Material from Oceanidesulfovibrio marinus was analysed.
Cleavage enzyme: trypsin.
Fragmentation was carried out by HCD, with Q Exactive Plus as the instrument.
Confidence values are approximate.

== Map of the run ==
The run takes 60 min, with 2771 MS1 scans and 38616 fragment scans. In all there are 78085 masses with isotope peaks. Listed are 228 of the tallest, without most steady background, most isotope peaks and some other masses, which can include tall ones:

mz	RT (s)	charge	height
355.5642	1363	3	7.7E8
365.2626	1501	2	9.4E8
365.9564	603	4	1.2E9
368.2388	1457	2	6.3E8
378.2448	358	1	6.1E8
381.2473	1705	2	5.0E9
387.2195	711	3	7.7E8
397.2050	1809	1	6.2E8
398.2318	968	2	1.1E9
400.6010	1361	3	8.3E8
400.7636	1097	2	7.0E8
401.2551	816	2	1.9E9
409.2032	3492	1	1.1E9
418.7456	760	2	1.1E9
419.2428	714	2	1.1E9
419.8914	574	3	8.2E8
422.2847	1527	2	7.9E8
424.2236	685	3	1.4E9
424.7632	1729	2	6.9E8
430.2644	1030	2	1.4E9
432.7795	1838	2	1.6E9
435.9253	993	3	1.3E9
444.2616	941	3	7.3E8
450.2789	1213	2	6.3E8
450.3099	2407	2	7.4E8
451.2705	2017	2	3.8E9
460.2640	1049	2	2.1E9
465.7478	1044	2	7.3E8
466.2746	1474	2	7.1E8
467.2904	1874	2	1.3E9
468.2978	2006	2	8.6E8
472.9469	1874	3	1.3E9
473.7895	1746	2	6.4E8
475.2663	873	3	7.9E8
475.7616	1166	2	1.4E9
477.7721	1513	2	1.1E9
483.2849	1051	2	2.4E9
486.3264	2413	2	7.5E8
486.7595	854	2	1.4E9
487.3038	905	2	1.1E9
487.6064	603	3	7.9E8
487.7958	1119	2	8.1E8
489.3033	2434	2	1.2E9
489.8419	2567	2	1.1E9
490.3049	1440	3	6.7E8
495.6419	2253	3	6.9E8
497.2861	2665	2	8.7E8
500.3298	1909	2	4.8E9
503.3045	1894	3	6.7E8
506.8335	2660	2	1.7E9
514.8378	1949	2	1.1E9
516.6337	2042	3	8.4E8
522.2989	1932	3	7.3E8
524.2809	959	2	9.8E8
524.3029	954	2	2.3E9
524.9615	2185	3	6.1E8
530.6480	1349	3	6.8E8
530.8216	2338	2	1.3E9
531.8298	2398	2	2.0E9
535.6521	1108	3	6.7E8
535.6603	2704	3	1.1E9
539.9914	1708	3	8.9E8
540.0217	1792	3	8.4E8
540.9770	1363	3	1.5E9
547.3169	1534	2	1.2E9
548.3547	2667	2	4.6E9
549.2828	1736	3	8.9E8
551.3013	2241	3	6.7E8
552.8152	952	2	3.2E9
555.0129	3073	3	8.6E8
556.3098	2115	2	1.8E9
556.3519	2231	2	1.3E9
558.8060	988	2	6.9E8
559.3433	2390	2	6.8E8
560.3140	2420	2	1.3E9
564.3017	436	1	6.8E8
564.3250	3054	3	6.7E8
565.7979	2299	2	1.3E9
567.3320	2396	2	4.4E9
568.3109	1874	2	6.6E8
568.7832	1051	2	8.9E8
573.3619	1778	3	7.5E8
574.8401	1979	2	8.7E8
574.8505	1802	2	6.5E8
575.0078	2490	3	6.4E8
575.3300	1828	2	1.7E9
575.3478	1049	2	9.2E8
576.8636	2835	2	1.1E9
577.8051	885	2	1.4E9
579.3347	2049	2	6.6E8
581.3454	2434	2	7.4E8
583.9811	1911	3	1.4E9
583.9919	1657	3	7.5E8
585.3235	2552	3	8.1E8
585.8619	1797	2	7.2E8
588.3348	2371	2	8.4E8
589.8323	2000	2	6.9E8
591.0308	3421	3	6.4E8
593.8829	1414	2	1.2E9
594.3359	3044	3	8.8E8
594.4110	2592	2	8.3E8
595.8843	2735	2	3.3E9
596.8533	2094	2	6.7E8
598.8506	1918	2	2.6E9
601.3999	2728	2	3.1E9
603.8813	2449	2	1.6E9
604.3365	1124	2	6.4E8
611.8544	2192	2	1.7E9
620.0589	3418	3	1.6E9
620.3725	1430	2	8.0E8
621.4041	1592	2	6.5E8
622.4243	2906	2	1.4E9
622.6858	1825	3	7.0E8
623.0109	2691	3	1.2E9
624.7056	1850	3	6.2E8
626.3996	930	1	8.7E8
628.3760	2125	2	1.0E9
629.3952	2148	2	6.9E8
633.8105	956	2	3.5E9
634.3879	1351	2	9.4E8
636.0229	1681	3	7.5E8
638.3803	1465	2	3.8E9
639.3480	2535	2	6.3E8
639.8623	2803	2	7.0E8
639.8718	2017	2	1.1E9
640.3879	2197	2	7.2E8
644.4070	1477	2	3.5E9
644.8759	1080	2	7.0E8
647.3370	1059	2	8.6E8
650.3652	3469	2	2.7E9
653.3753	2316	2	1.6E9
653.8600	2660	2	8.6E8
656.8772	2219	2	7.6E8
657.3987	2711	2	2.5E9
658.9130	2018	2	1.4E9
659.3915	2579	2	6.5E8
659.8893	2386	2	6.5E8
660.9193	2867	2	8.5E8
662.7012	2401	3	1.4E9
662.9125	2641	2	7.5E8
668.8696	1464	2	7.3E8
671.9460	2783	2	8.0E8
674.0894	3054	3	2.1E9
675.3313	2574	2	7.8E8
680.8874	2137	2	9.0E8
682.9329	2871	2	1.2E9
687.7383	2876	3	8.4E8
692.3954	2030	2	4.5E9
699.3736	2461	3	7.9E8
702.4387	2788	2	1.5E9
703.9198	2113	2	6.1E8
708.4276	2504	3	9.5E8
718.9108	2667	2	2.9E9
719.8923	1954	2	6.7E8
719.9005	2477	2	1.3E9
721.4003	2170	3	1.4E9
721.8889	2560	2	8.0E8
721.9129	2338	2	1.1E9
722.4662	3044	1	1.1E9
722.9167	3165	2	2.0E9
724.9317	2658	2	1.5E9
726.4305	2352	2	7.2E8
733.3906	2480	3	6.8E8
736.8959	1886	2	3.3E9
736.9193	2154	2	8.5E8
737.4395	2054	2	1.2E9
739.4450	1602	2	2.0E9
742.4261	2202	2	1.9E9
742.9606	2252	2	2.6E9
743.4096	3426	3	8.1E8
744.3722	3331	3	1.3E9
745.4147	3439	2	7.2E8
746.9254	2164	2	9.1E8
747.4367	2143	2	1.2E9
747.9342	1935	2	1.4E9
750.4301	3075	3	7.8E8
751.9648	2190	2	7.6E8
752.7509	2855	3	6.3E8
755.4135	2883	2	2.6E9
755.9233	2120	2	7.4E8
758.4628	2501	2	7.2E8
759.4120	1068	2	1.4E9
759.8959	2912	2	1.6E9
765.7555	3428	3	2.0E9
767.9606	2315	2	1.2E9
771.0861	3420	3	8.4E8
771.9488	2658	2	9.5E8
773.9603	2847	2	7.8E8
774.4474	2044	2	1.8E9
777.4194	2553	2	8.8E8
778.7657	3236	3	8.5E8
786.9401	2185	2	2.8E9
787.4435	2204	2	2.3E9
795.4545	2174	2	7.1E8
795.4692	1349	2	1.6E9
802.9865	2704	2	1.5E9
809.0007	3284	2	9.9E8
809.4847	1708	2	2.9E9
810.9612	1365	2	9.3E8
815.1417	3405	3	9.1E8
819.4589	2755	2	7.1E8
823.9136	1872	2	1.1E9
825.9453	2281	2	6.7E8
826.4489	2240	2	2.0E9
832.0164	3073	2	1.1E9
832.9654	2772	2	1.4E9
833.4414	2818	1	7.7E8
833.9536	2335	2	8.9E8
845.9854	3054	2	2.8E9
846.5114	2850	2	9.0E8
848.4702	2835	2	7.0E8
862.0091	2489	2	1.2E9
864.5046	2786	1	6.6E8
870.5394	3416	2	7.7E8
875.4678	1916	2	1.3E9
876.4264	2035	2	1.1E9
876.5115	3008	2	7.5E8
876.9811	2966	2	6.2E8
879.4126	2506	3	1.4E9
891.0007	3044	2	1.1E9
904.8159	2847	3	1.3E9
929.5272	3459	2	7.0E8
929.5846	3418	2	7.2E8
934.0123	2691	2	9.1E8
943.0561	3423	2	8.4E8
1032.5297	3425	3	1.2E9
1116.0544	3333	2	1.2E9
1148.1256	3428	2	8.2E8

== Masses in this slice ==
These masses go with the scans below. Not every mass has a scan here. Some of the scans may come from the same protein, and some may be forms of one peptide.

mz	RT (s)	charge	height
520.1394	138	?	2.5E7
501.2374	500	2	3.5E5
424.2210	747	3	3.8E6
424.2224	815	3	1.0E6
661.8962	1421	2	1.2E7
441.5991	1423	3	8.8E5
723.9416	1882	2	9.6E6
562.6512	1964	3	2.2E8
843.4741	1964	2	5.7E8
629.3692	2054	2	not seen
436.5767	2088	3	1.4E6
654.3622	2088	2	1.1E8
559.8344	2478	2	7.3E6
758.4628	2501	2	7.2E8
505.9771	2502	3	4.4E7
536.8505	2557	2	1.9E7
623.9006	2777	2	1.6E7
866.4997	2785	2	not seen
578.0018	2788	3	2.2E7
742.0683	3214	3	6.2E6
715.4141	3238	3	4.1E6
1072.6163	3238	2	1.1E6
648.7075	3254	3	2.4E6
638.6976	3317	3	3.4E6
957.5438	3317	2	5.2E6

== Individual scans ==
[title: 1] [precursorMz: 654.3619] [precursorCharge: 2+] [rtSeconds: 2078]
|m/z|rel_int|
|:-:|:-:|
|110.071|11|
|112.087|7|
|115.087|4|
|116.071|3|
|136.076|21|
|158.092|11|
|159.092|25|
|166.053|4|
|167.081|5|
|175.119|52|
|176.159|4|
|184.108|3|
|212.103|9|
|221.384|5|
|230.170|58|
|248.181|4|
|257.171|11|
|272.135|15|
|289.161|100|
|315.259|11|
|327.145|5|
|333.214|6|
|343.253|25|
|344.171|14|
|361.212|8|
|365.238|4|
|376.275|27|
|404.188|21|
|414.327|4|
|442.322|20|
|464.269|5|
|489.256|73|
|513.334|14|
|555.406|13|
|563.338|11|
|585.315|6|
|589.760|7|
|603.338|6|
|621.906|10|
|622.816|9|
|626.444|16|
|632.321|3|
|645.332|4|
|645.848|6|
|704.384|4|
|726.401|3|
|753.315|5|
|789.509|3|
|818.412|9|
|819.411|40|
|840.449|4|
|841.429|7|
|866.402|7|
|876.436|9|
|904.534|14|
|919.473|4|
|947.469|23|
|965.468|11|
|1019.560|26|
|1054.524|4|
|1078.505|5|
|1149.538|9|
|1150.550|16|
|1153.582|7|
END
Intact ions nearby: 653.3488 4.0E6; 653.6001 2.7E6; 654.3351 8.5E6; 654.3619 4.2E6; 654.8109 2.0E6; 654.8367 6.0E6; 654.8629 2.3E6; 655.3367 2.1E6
Ions assigned: 175.119 y1, 289.161 y2, 404.188 y3, 753.315 y6, 866.402 y7, 965.468 y8, 343.253 b1, 442.322 b2, 555.406 b3, 626.444 b4, 789.509 b5, 904.534 b6, 1019.560 b7, 158.092 y1-NH3, 272.135 y2-NH3, 315.259 a1, 414.327 a2, 645.848 p-NH3 2+, 112.087 Imm-R-NH3, 136.076 Imm-Y, 230.170 tag ion
Best match: (tmt)-LVLAYDDNR
Conf.: high
Source protein: FHA domain-containing protein (DQK91_12070, A0A6P1ZFD2)

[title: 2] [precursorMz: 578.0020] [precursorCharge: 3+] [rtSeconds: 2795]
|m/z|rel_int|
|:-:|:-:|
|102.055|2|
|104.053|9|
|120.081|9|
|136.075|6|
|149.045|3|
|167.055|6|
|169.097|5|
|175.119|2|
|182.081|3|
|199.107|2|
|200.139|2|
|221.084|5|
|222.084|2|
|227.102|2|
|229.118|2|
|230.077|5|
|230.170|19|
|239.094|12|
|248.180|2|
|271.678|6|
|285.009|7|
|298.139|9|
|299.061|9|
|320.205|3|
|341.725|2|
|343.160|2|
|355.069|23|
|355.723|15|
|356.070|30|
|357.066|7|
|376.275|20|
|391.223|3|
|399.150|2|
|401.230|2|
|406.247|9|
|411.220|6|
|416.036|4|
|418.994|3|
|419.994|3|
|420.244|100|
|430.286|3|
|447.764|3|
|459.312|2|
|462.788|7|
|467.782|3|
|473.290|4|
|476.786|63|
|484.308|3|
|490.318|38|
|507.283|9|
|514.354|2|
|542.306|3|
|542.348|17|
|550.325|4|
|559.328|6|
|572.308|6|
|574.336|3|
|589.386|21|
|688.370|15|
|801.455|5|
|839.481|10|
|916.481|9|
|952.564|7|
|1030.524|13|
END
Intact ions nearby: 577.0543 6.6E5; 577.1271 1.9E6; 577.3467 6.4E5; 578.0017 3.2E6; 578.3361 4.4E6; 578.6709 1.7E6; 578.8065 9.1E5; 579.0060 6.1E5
Ions assigned: 376.275 y1, 490.318 y2, 589.386 y3, 430.286 b2, 559.328 b3, 688.370 b4, 801.455 b5, 916.481 b6, 1030.524 b7, 473.290 y2-NH3, 343.160 internal-LDN, 102.055 Imm-E, 230.170 tag ion
Best match: (tmt)-SLEELDNLVNK(tmt)
Conf.: high
Source protein: Acetate kinase (ackA, A0A6P1ZHA9)

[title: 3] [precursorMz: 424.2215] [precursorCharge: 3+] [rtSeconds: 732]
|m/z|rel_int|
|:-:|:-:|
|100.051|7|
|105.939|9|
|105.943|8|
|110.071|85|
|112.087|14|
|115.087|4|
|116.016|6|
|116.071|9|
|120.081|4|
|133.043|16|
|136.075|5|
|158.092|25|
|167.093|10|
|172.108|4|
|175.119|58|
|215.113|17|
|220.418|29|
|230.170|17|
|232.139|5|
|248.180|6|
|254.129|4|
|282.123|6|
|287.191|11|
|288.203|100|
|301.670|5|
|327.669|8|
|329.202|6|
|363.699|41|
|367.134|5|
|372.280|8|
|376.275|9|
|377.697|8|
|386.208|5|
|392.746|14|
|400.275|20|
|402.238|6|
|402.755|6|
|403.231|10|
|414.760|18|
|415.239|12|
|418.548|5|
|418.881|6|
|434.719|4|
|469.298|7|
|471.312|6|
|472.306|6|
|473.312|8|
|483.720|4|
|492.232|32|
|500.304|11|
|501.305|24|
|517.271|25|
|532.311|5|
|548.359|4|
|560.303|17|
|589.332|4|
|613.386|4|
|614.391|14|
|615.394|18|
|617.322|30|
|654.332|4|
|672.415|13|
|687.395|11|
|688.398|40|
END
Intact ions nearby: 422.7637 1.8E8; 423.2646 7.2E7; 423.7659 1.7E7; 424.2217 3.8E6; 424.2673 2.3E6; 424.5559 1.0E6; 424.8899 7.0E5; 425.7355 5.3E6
Ions assigned: 175.119 y1, 288.203 y2, 403.231 y3, 517.271 y4, 654.332 y5, 327.669 y5 2+, 287.191 b1, 400.275 b2, 560.303 b3, 617.322 b4, 377.697 b5 2+, 434.719 b6 2+, 492.232 b7 2+, 158.092 y1-NH3, 483.720 b7-NH3 2+, 372.280 a2, 532.311 a3, 589.332 a4, 418.548 p-NH3 3+, 367.134 internal-HND, 110.071 Imm-H, 112.087 Imm-R-NH3, 133.043 Imm-C(cam), 230.170 tag ion, 418.881 p-NH3 3+ isotope
Best match: (tmt)-GIC(cam)GHNDLR
Conf.: high
Source protein: Acetate kinase (ackA, A0A6P1ZHA9)

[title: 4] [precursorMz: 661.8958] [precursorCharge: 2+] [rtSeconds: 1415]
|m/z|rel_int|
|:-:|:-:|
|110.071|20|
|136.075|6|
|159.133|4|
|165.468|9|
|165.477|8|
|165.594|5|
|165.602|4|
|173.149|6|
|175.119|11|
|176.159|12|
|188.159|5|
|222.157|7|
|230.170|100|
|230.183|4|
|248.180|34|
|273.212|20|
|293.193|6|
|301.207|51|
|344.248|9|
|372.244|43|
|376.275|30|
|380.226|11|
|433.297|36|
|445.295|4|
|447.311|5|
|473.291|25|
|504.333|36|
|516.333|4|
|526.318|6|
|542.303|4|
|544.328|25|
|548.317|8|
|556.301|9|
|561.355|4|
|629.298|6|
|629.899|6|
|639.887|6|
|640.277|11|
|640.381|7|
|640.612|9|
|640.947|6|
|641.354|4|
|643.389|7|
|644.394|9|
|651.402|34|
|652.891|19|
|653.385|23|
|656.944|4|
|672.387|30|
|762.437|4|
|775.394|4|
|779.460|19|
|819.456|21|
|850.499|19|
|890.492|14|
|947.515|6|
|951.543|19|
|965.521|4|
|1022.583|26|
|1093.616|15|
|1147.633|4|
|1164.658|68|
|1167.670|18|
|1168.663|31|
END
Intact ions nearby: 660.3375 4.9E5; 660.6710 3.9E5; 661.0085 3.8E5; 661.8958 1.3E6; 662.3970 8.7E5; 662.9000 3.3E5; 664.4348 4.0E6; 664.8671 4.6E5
Ions assigned: 376.275 y1, 433.297 y2, 504.333 y3, 651.402 y4, 779.460 y5, 850.499 y6, 951.543 y7, 1022.583 y8, 301.207 b1, 372.244 b2, 473.291 b3, 544.328 b4, 672.387 b5, 819.456 b6, 890.492 b7, 947.515 b8, 762.437 y5-NH3, 526.318 b4-H2O, 273.212 a1, 344.248 a2, 445.295 a3, 516.333 a4, 644.394 a5, 652.891 p-H2O 2+, 653.385 p-NH3 2+, 230.170 tag ion
Best match: (tmt)-AATAQFAGK(tmt)
Conf.: high
Source protein: Alkaline phosphatase (E8L03_06100, A0ABX6ND43)

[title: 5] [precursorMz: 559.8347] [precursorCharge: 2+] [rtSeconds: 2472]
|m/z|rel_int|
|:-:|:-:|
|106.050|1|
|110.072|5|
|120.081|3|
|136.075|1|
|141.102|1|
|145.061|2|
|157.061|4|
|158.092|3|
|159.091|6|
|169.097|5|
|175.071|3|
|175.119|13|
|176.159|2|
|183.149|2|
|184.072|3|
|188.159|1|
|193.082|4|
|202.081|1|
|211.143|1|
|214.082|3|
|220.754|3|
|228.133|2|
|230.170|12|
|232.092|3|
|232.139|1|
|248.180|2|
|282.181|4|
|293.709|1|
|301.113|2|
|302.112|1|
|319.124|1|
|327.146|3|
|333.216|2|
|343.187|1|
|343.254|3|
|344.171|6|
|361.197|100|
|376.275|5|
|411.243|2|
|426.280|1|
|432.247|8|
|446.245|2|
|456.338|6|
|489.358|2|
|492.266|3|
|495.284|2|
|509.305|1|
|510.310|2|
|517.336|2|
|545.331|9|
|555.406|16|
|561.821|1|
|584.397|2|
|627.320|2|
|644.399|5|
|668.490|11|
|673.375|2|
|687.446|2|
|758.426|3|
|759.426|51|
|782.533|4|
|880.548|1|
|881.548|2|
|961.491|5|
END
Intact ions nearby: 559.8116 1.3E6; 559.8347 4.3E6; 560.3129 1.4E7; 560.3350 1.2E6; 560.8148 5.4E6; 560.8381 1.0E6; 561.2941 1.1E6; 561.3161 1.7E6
Ions assigned: 106.050 y1, 193.082 y2, 343.254 b1, 456.338 b2, 555.406 b3, 668.490 b4, 782.533 b5, 175.071 y2-H2O, 232.092 y3-H2O, 319.124 y4-H2O, 230.170 tag ion
Best match: (tmt)-ILVINSGSS
Conf.: fairly high
Source protein: Acetate kinase (ackA, A0A6P1ZHA9)

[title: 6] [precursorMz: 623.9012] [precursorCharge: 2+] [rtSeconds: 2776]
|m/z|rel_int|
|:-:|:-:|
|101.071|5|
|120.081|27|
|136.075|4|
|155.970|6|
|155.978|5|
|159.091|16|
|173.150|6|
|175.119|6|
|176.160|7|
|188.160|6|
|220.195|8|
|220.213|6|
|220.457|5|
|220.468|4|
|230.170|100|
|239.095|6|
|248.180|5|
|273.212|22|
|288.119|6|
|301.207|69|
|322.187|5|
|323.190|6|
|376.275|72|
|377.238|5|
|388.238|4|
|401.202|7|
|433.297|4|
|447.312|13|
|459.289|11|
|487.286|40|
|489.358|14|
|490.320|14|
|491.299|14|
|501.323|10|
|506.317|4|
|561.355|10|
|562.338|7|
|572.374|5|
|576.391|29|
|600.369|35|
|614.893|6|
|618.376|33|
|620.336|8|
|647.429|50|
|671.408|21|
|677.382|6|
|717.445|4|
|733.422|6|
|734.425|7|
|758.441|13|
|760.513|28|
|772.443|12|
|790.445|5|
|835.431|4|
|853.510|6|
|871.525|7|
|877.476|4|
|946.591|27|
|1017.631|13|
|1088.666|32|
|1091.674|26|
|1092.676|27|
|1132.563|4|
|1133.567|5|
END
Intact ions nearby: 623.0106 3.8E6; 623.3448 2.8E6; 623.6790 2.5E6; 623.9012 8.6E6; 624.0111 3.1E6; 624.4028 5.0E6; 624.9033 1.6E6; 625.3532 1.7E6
Ions assigned: 376.275 y1, 489.358 y2, 576.391 y3, 647.429 y4, 760.513 y5, 946.591 y6, 301.207 b1, 487.286 b2, 600.369 b3, 671.408 b4, 758.441 b5, 871.525 b6, 853.510 b6-H2O, 273.212 a1, 459.289 a2, 572.374 a3, 614.893 p-H2O 2+, 159.091 Imm-W, 230.170 tag ion
Best match: (tmt)-AWLASLK(tmt)
Conf.: high
Source protein: M23ase beta-sheet core domain-containing protein (E8L03_06150, A0ABX6NE69)
Probable co-eluting peptide: (tmt)-FWGLGSDGTVGANK(tmt), charge 3, m/z 623.01; its peaks: 490.320 y2, 561.355 y3, 618.376 y4, 620.336 b3, 717.445 y5, 733.422 b4, 790.445 b5, 877.476 b6

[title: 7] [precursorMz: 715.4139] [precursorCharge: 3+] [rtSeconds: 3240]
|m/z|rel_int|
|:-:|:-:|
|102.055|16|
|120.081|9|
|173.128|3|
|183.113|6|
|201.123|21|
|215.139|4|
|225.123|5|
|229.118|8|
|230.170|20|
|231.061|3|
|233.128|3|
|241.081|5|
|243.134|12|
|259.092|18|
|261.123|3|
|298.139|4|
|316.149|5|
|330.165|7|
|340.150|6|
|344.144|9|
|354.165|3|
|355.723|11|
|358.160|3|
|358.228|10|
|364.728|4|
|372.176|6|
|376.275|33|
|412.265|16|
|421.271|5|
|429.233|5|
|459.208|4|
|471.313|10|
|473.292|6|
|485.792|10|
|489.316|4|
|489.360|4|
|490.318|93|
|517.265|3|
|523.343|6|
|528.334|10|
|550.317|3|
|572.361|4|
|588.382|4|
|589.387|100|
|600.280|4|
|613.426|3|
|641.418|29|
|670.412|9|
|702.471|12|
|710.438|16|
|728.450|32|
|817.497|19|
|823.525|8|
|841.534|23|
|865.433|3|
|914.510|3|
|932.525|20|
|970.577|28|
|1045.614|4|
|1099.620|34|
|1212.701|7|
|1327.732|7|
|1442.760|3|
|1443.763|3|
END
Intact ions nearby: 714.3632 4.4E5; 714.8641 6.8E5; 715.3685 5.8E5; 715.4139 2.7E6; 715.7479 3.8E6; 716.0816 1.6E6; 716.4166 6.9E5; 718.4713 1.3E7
Relative to scan 2, the neutral mass is about 412.24 Da heavier. Recurring here: that scan's y1, y2 and y3. Shifted by that mass: scan 2's b7 to 1442.760 (b11 here).
Ions assigned: 376.275 y1, 490.318 y2, 589.387 y3, 702.471 y4, 817.497 y5, 932.525 y6, 1045.614 y7, 358.228 b1, 471.313 b2, 528.334 b3, 641.418 b4, 728.450 b5, 841.534 b6, 970.577 b7, 1099.620 b8, 1212.701 b9, 1327.732 b10, 1442.760 b11, 473.292 y2-NH3, 572.361 y3-NH3, 914.510 y6-H2O, 710.438 b5-H2O, 823.525 b6-H2O, 613.426 a4, 173.128 internal-LS-CO, 183.113 internal-LS-H2O, 201.123 internal-LS, 215.139 internal-LE-CO, 225.123 internal-LE-H2O, 229.118 internal-LD, 231.061 internal-DN(deam), 241.081 internal-EE-H2O, 243.134 internal-LE, 259.092 internal-EE, 330.165 internal-SLE, 340.150 internal-ELD-H2O, 344.144 internal-LDN(deam), 354.165 internal-LEE-H2O, 358.160 internal-ELD, 372.176 internal-LEE, 459.208 internal-SLEE, 102.055 Imm-E, 230.170 tag ion, 1443.763 b11 isotope
Best match: (tmt)-QLGLSLEELDN(deam)LVNK(tmt)
Conf.: high
Source protein: Acetate kinase (ackA, A0A6P1ZHA9)

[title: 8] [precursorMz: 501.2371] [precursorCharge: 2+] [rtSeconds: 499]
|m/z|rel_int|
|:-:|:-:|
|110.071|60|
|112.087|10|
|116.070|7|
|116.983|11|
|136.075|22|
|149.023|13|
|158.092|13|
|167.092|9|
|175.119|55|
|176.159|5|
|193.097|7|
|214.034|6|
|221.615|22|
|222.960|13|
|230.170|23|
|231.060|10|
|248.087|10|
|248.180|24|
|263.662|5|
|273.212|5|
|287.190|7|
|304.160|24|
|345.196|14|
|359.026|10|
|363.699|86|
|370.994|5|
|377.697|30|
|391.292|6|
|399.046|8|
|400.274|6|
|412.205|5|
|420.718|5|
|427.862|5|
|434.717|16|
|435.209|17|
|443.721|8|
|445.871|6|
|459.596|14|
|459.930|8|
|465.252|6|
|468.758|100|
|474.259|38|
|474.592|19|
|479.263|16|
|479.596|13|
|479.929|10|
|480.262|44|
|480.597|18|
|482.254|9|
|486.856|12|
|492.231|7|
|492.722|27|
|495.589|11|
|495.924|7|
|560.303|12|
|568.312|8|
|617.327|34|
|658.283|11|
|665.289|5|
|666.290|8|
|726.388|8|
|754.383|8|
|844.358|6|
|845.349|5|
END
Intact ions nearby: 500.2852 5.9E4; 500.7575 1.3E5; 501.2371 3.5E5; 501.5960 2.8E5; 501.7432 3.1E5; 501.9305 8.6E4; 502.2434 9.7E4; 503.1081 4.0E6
Against scan 3, the neutral mass is about 269.18 Da lighter. Shared peaks include that scan's b1, b2, b3, b4, b5 2+ and b6 2+. Moved by the same mass: scan 3's y4 to 248.087 (y2 here).
Ions assigned: 248.087 y2, 287.190 b1, 400.274 b2, 560.303 b3, 617.327 b4, 754.383 b5, 377.697 b5 2+, 434.717 b6 2+, 231.060 y2-NH3, 726.388 a5, 492.231 p-H2O 2+, 492.722 p-NH3 2+, 110.071 Imm-H, 230.170 tag ion
Best match: (tmt)-GIC(cam)GHND
Conf.: high
Source protein: Acetate kinase (ackA, A0A6P1ZHA9)

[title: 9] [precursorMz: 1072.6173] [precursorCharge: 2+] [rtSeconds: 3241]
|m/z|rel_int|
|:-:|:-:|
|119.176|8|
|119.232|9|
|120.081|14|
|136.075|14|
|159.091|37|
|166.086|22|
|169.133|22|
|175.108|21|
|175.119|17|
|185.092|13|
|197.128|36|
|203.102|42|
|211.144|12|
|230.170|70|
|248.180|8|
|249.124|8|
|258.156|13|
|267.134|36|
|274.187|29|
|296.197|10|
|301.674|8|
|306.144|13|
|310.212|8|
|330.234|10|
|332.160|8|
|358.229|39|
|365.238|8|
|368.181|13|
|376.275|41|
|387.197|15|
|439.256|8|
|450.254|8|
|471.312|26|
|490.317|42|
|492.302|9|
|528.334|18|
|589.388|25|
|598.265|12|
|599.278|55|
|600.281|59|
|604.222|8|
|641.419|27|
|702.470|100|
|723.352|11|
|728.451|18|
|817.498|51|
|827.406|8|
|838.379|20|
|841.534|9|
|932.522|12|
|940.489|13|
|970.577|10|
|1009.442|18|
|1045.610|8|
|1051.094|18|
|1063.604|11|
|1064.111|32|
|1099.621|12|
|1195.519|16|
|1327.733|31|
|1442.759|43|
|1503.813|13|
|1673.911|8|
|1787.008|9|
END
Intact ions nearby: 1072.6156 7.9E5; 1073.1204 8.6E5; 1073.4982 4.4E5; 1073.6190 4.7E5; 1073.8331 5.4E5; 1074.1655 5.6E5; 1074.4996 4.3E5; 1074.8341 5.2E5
The same neutral mass as scan 7, at another charge and at about the same time. Recurring here: scan 7's b11, y1, y2, y3, y4, y5, y6 and y7.
Ions assigned: 376.275 y1, 490.317 y2, 589.388 y3, 702.470 y4, 817.498 y5, 932.522 y6, 1045.610 y7, 1503.813 y11, 1673.911 y13, 1787.008 y14, 358.229 b1, 471.312 b2, 528.334 b3, 641.419 b4, 728.451 b5, 841.534 b6, 970.577 b7, 1099.621 b8, 1327.733 b10, 1442.759 b11, 330.234 a1, 1063.604 p-H2O 2+, 1064.111 p-NH3 2+, 230.170 tag ion
Best match: (tmt)-QLGLSLEELDN(deam)LVNK(tmt)
Conf.: high
Source protein: Acetate kinase (ackA, A0A6P1ZHA9)

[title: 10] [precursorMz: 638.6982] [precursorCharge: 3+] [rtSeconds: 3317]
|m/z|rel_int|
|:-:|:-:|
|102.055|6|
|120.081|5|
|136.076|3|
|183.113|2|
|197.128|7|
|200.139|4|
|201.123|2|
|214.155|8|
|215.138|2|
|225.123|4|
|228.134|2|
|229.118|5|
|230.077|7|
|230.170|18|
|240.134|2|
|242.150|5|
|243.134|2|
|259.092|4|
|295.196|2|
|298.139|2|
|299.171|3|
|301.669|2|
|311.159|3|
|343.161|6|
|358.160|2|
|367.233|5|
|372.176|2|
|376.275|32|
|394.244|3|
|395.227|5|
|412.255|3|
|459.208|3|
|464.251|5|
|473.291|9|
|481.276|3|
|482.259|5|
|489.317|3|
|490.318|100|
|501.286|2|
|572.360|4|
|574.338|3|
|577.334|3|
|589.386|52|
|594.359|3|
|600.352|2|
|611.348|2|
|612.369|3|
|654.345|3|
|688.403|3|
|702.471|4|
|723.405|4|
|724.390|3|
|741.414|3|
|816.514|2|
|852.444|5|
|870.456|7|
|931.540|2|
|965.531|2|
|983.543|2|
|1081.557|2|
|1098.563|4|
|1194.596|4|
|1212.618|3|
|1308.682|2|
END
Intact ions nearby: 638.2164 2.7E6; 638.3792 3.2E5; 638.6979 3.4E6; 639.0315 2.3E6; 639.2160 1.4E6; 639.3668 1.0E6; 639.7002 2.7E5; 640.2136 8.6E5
Compared with scan 2, this peptide measures about 182.09 Da heavier. The peaks in common include scan 2's y1, y2 and y3. Moved by the same mass: that scan's b2 to 612.369 (b6 here), b3 to 741.414 (b7 here), b4 to 870.456 (b8 here), b5 to 983.543 (b9 here), b6 to 1098.563 (b10 here).
Ions assigned: 376.275 y1, 490.318 y2, 589.386 y3, 295.196 y3 2+, 702.471 y4, 816.514 y5, 931.540 y6, 242.150 b2, 299.171 b3, 412.255 b4, 612.369 b6, 741.414 b7, 870.456 b8, 983.543 b9, 1098.563 b10, 1212.618 b11, 473.291 y2-NH3, 572.360 y3-NH3, 225.123 b2-NH3, 394.244 b4-H2O, 395.227 b4-NH3, 481.276 b5-H2O, 482.259 b5-NH3, 594.359 b6-H2O, 723.405 b7-H2O, 724.390 b7-NH3, 852.444 b8-H2O, 965.531 b9-H2O, 1194.596 b11-H2O, 214.155 a2, 183.113 internal-LS-H2O, 200.139 internal-NL-CO, 201.123 internal-LS, 215.138 internal-LE-CO, 228.134 internal-NL, 229.118 internal-LD, 230.077 internal-DN, 243.134 internal-LE, 259.092 internal-EE, 343.161 internal-LDN, 358.160 internal-ELD, 372.176 internal-LEE, 459.208 internal-SLEE, 102.055 Imm-E, 230.170 tag ion
Best match: QLGLSLEELDNLVNK(tmt)
Conf.: high
Source protein: Acetate kinase (ackA, A0A6P1ZHA9)

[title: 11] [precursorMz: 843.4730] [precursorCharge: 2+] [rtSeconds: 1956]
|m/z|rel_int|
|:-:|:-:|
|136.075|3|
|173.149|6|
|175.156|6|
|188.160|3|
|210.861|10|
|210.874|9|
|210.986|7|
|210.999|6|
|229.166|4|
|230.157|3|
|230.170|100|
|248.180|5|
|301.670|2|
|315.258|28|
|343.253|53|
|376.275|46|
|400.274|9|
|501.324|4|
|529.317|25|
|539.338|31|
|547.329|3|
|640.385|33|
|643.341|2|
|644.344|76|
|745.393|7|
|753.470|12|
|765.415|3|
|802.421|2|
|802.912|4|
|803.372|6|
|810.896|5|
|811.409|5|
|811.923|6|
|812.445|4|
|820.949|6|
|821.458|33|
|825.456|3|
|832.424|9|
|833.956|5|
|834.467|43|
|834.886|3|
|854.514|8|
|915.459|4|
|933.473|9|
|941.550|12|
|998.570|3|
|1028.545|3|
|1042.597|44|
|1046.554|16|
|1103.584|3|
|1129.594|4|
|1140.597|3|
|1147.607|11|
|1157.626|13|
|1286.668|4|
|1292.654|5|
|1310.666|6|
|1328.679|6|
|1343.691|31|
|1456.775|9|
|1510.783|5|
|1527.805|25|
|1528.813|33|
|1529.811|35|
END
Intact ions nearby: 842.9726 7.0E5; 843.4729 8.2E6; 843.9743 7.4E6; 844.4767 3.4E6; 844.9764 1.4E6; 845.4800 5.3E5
Ions assigned: 376.275 y1, 539.338 y2, 640.385 y3, 753.470 y4, 854.514 y5, 941.550 y6, 1042.597 y7, 1157.626 y8, 1286.668 y9, 1343.691 y10, 343.253 b1, 400.274 b2, 529.317 b3, 644.344 b4, 745.393 b5, 832.424 b6, 933.473 b7, 1046.554 b8, 1147.607 b9, 1310.666 b10, 1140.597 y8-NH3, 915.459 b7-H2O, 1028.545 b8-H2O, 1129.594 b9-H2O, 1292.654 b10-H2O, 315.258 a1, 501.324 a3, 834.467 p-H2O 2+, 136.075 Imm-Y, 230.170 tag ion
Best match: (tmt)-IGEDTSTLTYK(tmt)
Conf.: high
Source protein: Acetate kinase (ackA, A0A6P1ZHA9)

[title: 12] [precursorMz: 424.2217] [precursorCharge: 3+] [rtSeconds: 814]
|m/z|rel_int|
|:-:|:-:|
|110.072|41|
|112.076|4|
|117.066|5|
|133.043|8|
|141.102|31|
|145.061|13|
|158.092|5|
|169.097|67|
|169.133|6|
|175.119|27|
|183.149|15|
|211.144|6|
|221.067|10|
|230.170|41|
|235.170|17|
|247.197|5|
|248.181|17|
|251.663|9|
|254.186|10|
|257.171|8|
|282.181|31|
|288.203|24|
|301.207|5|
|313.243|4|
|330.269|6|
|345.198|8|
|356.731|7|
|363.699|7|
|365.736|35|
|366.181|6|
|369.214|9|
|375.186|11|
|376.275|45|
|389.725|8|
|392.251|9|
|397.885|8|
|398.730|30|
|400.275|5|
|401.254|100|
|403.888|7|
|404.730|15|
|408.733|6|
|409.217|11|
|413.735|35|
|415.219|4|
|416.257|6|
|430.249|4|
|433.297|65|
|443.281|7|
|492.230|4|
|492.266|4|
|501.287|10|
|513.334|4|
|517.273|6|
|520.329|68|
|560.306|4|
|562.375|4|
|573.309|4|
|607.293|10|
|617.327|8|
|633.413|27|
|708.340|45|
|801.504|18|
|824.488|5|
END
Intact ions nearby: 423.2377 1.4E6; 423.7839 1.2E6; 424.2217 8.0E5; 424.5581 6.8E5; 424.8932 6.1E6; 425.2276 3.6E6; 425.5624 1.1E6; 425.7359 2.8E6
Same precursor as scan 3. The peaks in common include scan 3's b2, b3, b4, b7 2+, y1, y2 and y4.
Ions assigned: 175.119 y1, 288.203 y2, 517.273 y4, 400.275 b2, 560.306 b3, 617.327 b4, 492.230 b7 2+, 158.092 y1-NH3, 110.072 Imm-H, 133.043 Imm-C(cam), 230.170 tag ion
Best match: (tmt)-GIC(cam)GHNDLR
Conf.: fairly high
Source protein: Acetate kinase (ackA, A0A6P1ZHA9)

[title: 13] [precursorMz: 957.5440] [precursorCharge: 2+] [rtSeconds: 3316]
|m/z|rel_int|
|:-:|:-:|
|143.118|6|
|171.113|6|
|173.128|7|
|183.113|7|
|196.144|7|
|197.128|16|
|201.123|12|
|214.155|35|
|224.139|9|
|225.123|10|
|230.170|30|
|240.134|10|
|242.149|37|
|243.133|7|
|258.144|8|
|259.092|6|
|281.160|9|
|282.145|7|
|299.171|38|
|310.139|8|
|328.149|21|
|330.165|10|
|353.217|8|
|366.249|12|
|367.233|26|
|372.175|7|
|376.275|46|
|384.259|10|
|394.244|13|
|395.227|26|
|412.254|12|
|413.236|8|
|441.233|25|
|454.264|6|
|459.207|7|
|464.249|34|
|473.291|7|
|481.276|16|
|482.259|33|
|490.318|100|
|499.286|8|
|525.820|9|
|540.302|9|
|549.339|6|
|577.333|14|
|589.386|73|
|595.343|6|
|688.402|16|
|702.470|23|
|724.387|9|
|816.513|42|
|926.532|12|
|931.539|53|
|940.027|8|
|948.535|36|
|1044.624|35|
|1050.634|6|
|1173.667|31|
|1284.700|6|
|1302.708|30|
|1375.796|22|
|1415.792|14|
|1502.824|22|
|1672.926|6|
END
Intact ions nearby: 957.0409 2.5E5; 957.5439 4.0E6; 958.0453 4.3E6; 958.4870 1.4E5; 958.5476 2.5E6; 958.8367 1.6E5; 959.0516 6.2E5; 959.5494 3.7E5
The same neutral mass as scan 10, at another charge and at about the same time. Recurring here: that scan's b3, b4, y1, y2, y3, y4, y5 and y6.
Ions assigned: 376.275 y1, 490.318 y2, 589.386 y3, 702.470 y4, 816.513 y5, 931.539 y6, 1044.624 y7, 1173.667 y8, 1302.708 y9, 1415.792 y10, 1502.824 y11, 1672.926 y13, 242.149 b2, 299.171 b3, 412.254 b4, 499.286 b5, 473.291 y2-NH3, 1284.700 y9-H2O, 224.139 b2-H2O, 225.123 b2-NH3, 281.160 b3-H2O, 282.145 b3-NH3, 394.244 b4-H2O, 395.227 b4-NH3, 481.276 b5-H2O, 482.259 b5-NH3, 595.343 b6-NH3, 724.387 b7-NH3, 214.155 a2, 384.259 a4, 948.535 p-H2O 2+, 143.118 internal-LG-CO, 171.113 internal-LG, 173.128 internal-LS-CO, 183.113 internal-LS-H2O, 201.123 internal-LS, 240.134 internal-GLS-H2O, 243.133 internal-LE, 258.144 internal-GLS, 259.092 internal-EE, 330.165 internal-SLE, 372.175 internal-LEE, 459.207 internal-SLEE, 230.170 tag ion
Best match: QLGLSLEELDNLVNK(tmt)
Conf.: high
Source protein: Acetate kinase (ackA, A0A6P1ZHA9)

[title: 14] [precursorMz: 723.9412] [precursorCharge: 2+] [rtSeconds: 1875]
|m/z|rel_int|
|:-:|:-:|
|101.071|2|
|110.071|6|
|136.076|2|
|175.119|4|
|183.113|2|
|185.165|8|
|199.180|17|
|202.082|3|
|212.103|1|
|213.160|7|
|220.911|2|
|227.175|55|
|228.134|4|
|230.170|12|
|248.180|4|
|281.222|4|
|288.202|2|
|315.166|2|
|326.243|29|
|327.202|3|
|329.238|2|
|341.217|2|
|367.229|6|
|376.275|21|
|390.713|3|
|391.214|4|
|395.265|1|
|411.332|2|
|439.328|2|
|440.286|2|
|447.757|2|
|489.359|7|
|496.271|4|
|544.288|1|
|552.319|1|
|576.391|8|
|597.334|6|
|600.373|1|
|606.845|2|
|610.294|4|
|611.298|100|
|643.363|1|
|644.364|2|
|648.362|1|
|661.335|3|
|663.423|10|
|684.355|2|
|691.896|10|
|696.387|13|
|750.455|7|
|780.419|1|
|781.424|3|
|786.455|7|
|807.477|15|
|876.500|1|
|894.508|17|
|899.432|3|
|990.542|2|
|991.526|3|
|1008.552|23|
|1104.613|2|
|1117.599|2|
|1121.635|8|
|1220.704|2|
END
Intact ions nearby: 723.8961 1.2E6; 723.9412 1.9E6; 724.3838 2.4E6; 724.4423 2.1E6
Ions assigned: 376.275 y1, 489.359 y2, 576.391 y3, 663.423 y4, 750.455 y5, 807.477 y6, 894.508 y7, 447.757 y7 2+, 1008.552 y8, 1121.635 y9, 1220.704 y10, 227.175 b2, 326.243 b3, 439.328 b4, 876.500 y7-H2O, 990.542 y8-H2O, 991.526 y8-NH3, 496.271 y8-NH3 2+, 1104.613 y9-NH3, 552.319 y9-H2O 2+, 199.180 a2, 411.332 a4, 185.165 internal-LV-CO, 202.082 internal-NS, 213.160 internal-LV, 228.134 internal-IN, 315.166 internal-INS, 327.202 internal-VIN, 440.286 internal-LVIN, 230.170 tag ion
Best match: ILVINSGSSSIK(tmt)
Conf.: high
Source protein: Acetate kinase (ackA, A0A6P1ZHA9)

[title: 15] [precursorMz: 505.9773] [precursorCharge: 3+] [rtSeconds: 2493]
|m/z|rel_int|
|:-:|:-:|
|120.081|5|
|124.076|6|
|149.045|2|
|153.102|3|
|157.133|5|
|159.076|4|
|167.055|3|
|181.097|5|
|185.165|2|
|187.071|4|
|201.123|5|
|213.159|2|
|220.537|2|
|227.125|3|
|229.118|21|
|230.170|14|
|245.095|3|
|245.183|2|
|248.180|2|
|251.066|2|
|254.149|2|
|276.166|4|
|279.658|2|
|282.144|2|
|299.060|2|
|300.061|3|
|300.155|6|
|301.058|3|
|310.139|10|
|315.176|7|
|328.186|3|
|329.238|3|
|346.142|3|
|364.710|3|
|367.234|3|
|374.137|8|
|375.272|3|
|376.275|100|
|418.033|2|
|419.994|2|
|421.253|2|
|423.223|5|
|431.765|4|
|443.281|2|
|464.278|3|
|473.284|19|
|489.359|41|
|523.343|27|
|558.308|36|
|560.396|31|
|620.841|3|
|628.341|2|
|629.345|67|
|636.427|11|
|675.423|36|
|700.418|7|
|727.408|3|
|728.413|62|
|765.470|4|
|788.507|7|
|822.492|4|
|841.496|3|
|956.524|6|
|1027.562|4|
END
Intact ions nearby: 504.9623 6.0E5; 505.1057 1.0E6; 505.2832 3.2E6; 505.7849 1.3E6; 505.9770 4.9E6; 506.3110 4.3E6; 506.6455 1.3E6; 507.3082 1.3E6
Ions assigned: 376.275 y1, 489.359 y2, 245.183 y2 2+, 560.396 y3, 675.423 y4, 788.507 y5, 329.238 b1, 443.281 b2, 558.308 b3, 629.345 b4, 728.413 b5, 841.496 b6, 956.524 b7, 1027.562 b8, 700.418 a5, 159.076 internal-DA-CO, 185.165 internal-VI-CO, 187.071 internal-DA, 201.123 internal-ID-CO, 213.159 internal-VI, 229.118 internal-ID, 300.155 internal-IDA, 328.186 internal-VID, 230.170 tag ion
Best match: (tmt)-VNDAVIDAIK(tmt)
Conf.: high
Source protein: Acetate kinase (ackA, A0A6P1ZHA9)

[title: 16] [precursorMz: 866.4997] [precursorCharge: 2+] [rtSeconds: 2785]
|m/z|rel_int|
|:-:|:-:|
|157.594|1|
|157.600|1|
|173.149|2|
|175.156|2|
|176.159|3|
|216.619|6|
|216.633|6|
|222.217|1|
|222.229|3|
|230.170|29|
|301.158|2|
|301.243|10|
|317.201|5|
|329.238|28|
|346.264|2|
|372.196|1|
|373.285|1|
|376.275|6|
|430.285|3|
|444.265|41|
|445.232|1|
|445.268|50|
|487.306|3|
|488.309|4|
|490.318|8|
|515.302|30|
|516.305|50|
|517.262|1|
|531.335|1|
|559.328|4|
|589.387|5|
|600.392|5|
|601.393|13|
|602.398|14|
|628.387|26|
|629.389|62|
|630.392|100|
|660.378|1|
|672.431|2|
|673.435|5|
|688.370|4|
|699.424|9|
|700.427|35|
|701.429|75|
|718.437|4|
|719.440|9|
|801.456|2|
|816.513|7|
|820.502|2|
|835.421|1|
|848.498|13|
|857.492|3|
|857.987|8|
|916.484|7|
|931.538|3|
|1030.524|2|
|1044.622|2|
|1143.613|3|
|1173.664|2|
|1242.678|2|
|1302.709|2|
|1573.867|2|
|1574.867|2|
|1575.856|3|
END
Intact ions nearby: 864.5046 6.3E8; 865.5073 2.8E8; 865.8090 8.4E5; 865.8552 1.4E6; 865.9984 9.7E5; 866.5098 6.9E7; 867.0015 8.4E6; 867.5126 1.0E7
Same neutral mass as scan 2, at another charge and at about the same time. The peaks in common include that scan's b3, b4, b5, b6, b7, y1, y2 and y3.
Ions assigned: 376.275 y1, 490.318 y2, 589.387 y3, 816.513 y5, 931.538 y6, 1044.622 y7, 1173.664 y8, 1302.709 y9, 317.201 b1, 430.285 b2, 559.328 b3, 688.370 b4, 801.456 b5, 916.484 b6, 1030.524 b7, 1143.613 b8, 1242.678 b9, 531.335 a3, 660.378 a4, 857.492 p-H2O 2+, 857.987 p-NH3 2+, 230.170 tag ion
Best match: (tmt)-SLEELDNLVNK(tmt)
Conf.: fairly high
Source protein: Acetate kinase (ackA, A0A6P1ZHA9)

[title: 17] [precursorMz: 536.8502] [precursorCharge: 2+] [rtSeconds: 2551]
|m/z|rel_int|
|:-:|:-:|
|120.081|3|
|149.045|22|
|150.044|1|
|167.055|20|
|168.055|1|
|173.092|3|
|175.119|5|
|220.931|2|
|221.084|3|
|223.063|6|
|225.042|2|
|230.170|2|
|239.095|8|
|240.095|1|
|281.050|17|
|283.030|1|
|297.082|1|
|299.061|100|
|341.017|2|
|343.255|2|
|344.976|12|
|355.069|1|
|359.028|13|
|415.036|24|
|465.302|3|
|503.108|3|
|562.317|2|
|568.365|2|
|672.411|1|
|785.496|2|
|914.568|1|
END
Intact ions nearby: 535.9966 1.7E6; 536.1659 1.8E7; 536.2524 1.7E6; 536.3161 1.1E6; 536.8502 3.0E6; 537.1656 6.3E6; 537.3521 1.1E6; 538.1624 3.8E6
Ions assigned: 175.119 y1, 672.411 b4, 785.496 b5, 230.170 tag ion
Best match: (tmt)-ELTVLLR
Conf.: fairly high
Source protein: M23ase beta-sheet core domain-containing protein (E8L03_06150, A0ABX6NE69)

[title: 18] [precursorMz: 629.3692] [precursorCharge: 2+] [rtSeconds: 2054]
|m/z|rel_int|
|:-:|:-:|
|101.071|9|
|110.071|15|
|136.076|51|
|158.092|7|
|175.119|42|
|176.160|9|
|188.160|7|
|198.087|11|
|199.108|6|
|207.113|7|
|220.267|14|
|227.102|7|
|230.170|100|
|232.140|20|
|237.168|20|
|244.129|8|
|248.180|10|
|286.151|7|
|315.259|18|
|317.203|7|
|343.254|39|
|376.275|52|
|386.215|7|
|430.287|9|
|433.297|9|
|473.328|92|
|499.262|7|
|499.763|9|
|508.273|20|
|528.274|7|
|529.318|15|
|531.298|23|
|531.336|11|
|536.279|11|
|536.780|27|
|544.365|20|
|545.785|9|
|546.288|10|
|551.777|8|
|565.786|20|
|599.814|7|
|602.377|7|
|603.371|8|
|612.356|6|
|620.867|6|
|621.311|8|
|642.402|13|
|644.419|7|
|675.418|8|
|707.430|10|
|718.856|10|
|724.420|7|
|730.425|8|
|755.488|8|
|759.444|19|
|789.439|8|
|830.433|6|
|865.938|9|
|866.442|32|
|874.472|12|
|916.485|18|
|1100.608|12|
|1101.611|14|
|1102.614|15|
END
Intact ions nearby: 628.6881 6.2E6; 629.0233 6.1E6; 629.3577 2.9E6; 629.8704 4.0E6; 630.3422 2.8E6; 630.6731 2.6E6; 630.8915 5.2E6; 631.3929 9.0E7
Ions assigned: no ion series assigned
Best match: unknown

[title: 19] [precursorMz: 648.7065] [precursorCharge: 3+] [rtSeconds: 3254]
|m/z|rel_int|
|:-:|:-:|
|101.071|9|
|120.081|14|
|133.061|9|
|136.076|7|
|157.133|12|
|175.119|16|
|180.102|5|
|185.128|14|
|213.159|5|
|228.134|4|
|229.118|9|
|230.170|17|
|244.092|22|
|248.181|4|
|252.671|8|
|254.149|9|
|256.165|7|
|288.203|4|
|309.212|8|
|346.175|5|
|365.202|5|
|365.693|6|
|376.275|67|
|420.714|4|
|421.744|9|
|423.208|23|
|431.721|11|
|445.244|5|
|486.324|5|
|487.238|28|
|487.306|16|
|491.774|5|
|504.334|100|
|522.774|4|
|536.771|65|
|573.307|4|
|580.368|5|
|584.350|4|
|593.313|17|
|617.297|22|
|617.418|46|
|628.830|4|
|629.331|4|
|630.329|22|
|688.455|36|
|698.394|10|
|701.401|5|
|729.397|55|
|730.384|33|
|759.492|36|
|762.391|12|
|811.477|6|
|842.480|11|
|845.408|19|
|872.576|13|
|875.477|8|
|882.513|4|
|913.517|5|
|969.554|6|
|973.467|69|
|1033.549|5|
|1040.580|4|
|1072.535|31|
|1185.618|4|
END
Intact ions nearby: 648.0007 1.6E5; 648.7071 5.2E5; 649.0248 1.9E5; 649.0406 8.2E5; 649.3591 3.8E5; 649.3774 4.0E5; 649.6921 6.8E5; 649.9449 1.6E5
Ions assigned: 376.275 y1, 504.334 y2, 252.671 y2 2+, 617.418 y3, 309.212 y3 2+, 688.455 y4, 759.492 y5, 872.576 y6, 486.324 y7 2+, 617.297 b3, 730.384 b4, 845.408 b5, 973.467 b6, 1072.535 b7, 1185.618 b8, 487.306 y2-NH3, 157.133 internal-LA-CO, 185.128 internal-LA, 213.159 internal-VL, 228.134 internal-QV, 229.118 internal-LD, 244.092 internal-DQ, 256.165 internal-LAA, 101.071 Imm-Q, 230.170 tag ion
Best match: (tmt)-EEELDQVLAAIQK(tmt)
Conf.: high
Source protein: M23ase beta-sheet core domain-containing protein (E8L03_06150, A0ABX6NE69)
Probable co-eluting peptide: (tmt)-DEVGVLASALNNM(ox)VLR, charge 3, m/z 649.36; its peaks: 175.119 y1, 288.203 y2, 573.307 b3, 630.329 b4, 729.397 b5, 762.391 y6, 842.480 b6, 875.477 y7, 913.517 b7, 1033.549 y9

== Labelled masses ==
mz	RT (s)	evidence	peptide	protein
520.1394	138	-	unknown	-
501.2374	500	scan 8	(tmt)-GIC(cam)GHND	ackA
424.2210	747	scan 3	(tmt)-GIC(cam)GHNDLR	ackA
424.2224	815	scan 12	(tmt)-GIC(cam)GHNDLR	ackA
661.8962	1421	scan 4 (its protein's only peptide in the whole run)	(tmt)-AATAQFAGK(tmt)	Alkaline phosphatase (A0ABX6ND43) (rests on one peptide)
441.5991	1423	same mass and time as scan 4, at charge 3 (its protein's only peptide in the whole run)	(tmt)-AATAQFAGK(tmt)	Alkaline phosphatase (A0ABX6ND43) (rests on one peptide)
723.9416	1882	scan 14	ILVINSGSSSIK(tmt)	ackA
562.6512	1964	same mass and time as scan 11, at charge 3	(tmt)-IGEDTSTLTYK(tmt)	ackA
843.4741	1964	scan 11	(tmt)-IGEDTSTLTYK(tmt)	ackA
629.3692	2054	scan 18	unknown	-
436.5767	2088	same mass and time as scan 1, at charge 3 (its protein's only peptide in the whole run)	(tmt)-LVLAYDDNR	FHA domain-containing protein (A0A6P1ZFD2) (rests on one peptide)
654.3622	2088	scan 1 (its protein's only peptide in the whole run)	(tmt)-LVLAYDDNR	FHA domain-containing protein (A0A6P1ZFD2) (rests on one peptide)
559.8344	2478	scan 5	(tmt)-ILVINSGSS	ackA
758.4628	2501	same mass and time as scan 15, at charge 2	(tmt)-VNDAVIDAIK(tmt)	ackA
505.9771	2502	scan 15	(tmt)-VNDAVIDAIK(tmt)	ackA
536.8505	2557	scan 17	(tmt)-ELTVLLR	M23ase beta-sheet core domain-containing protein (A0ABX6NE69)
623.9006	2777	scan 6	(tmt)-AWLASLK(tmt)	M23ase beta-sheet core domain-containing protein (A0ABX6NE69)
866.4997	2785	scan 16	(tmt)-SLEELDNLVNK(tmt)	ackA
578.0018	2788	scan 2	(tmt)-SLEELDNLVNK(tmt)	ackA
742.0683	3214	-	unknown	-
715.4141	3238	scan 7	(tmt)-QLGLSLEELDN(deam)LVNK(tmt)	ackA
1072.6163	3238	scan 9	(tmt)-QLGLSLEELDN(deam)LVNK(tmt)	ackA
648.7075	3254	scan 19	(tmt)-EEELDQVLAAIQK(tmt)	M23ase beta-sheet core domain-containing protein (A0ABX6NE69)
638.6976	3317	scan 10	QLGLSLEELDNLVNK(tmt)	ackA
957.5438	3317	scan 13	QLGLSLEELDNLVNK(tmt)	ackA

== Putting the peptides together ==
- Scans 2, 3, 5, 7, 8, 9, 10, 11, 12, 13, 14, 15 and 16: 8 peptides of Acetate kinase (ackA, A0A6P1ZHA9). These scans cover residues 3-14, 37-47, 112-121, 263-277 and 283-291 of its 404 residues.
- Scans 6, 17 and 19: 3 peptides of M23ase beta-sheet core domain-containing protein (E8L03_06150, A0ABX6NE69). These scans cover residues 109-115, 216-228 and 426-432 of its 432 residues.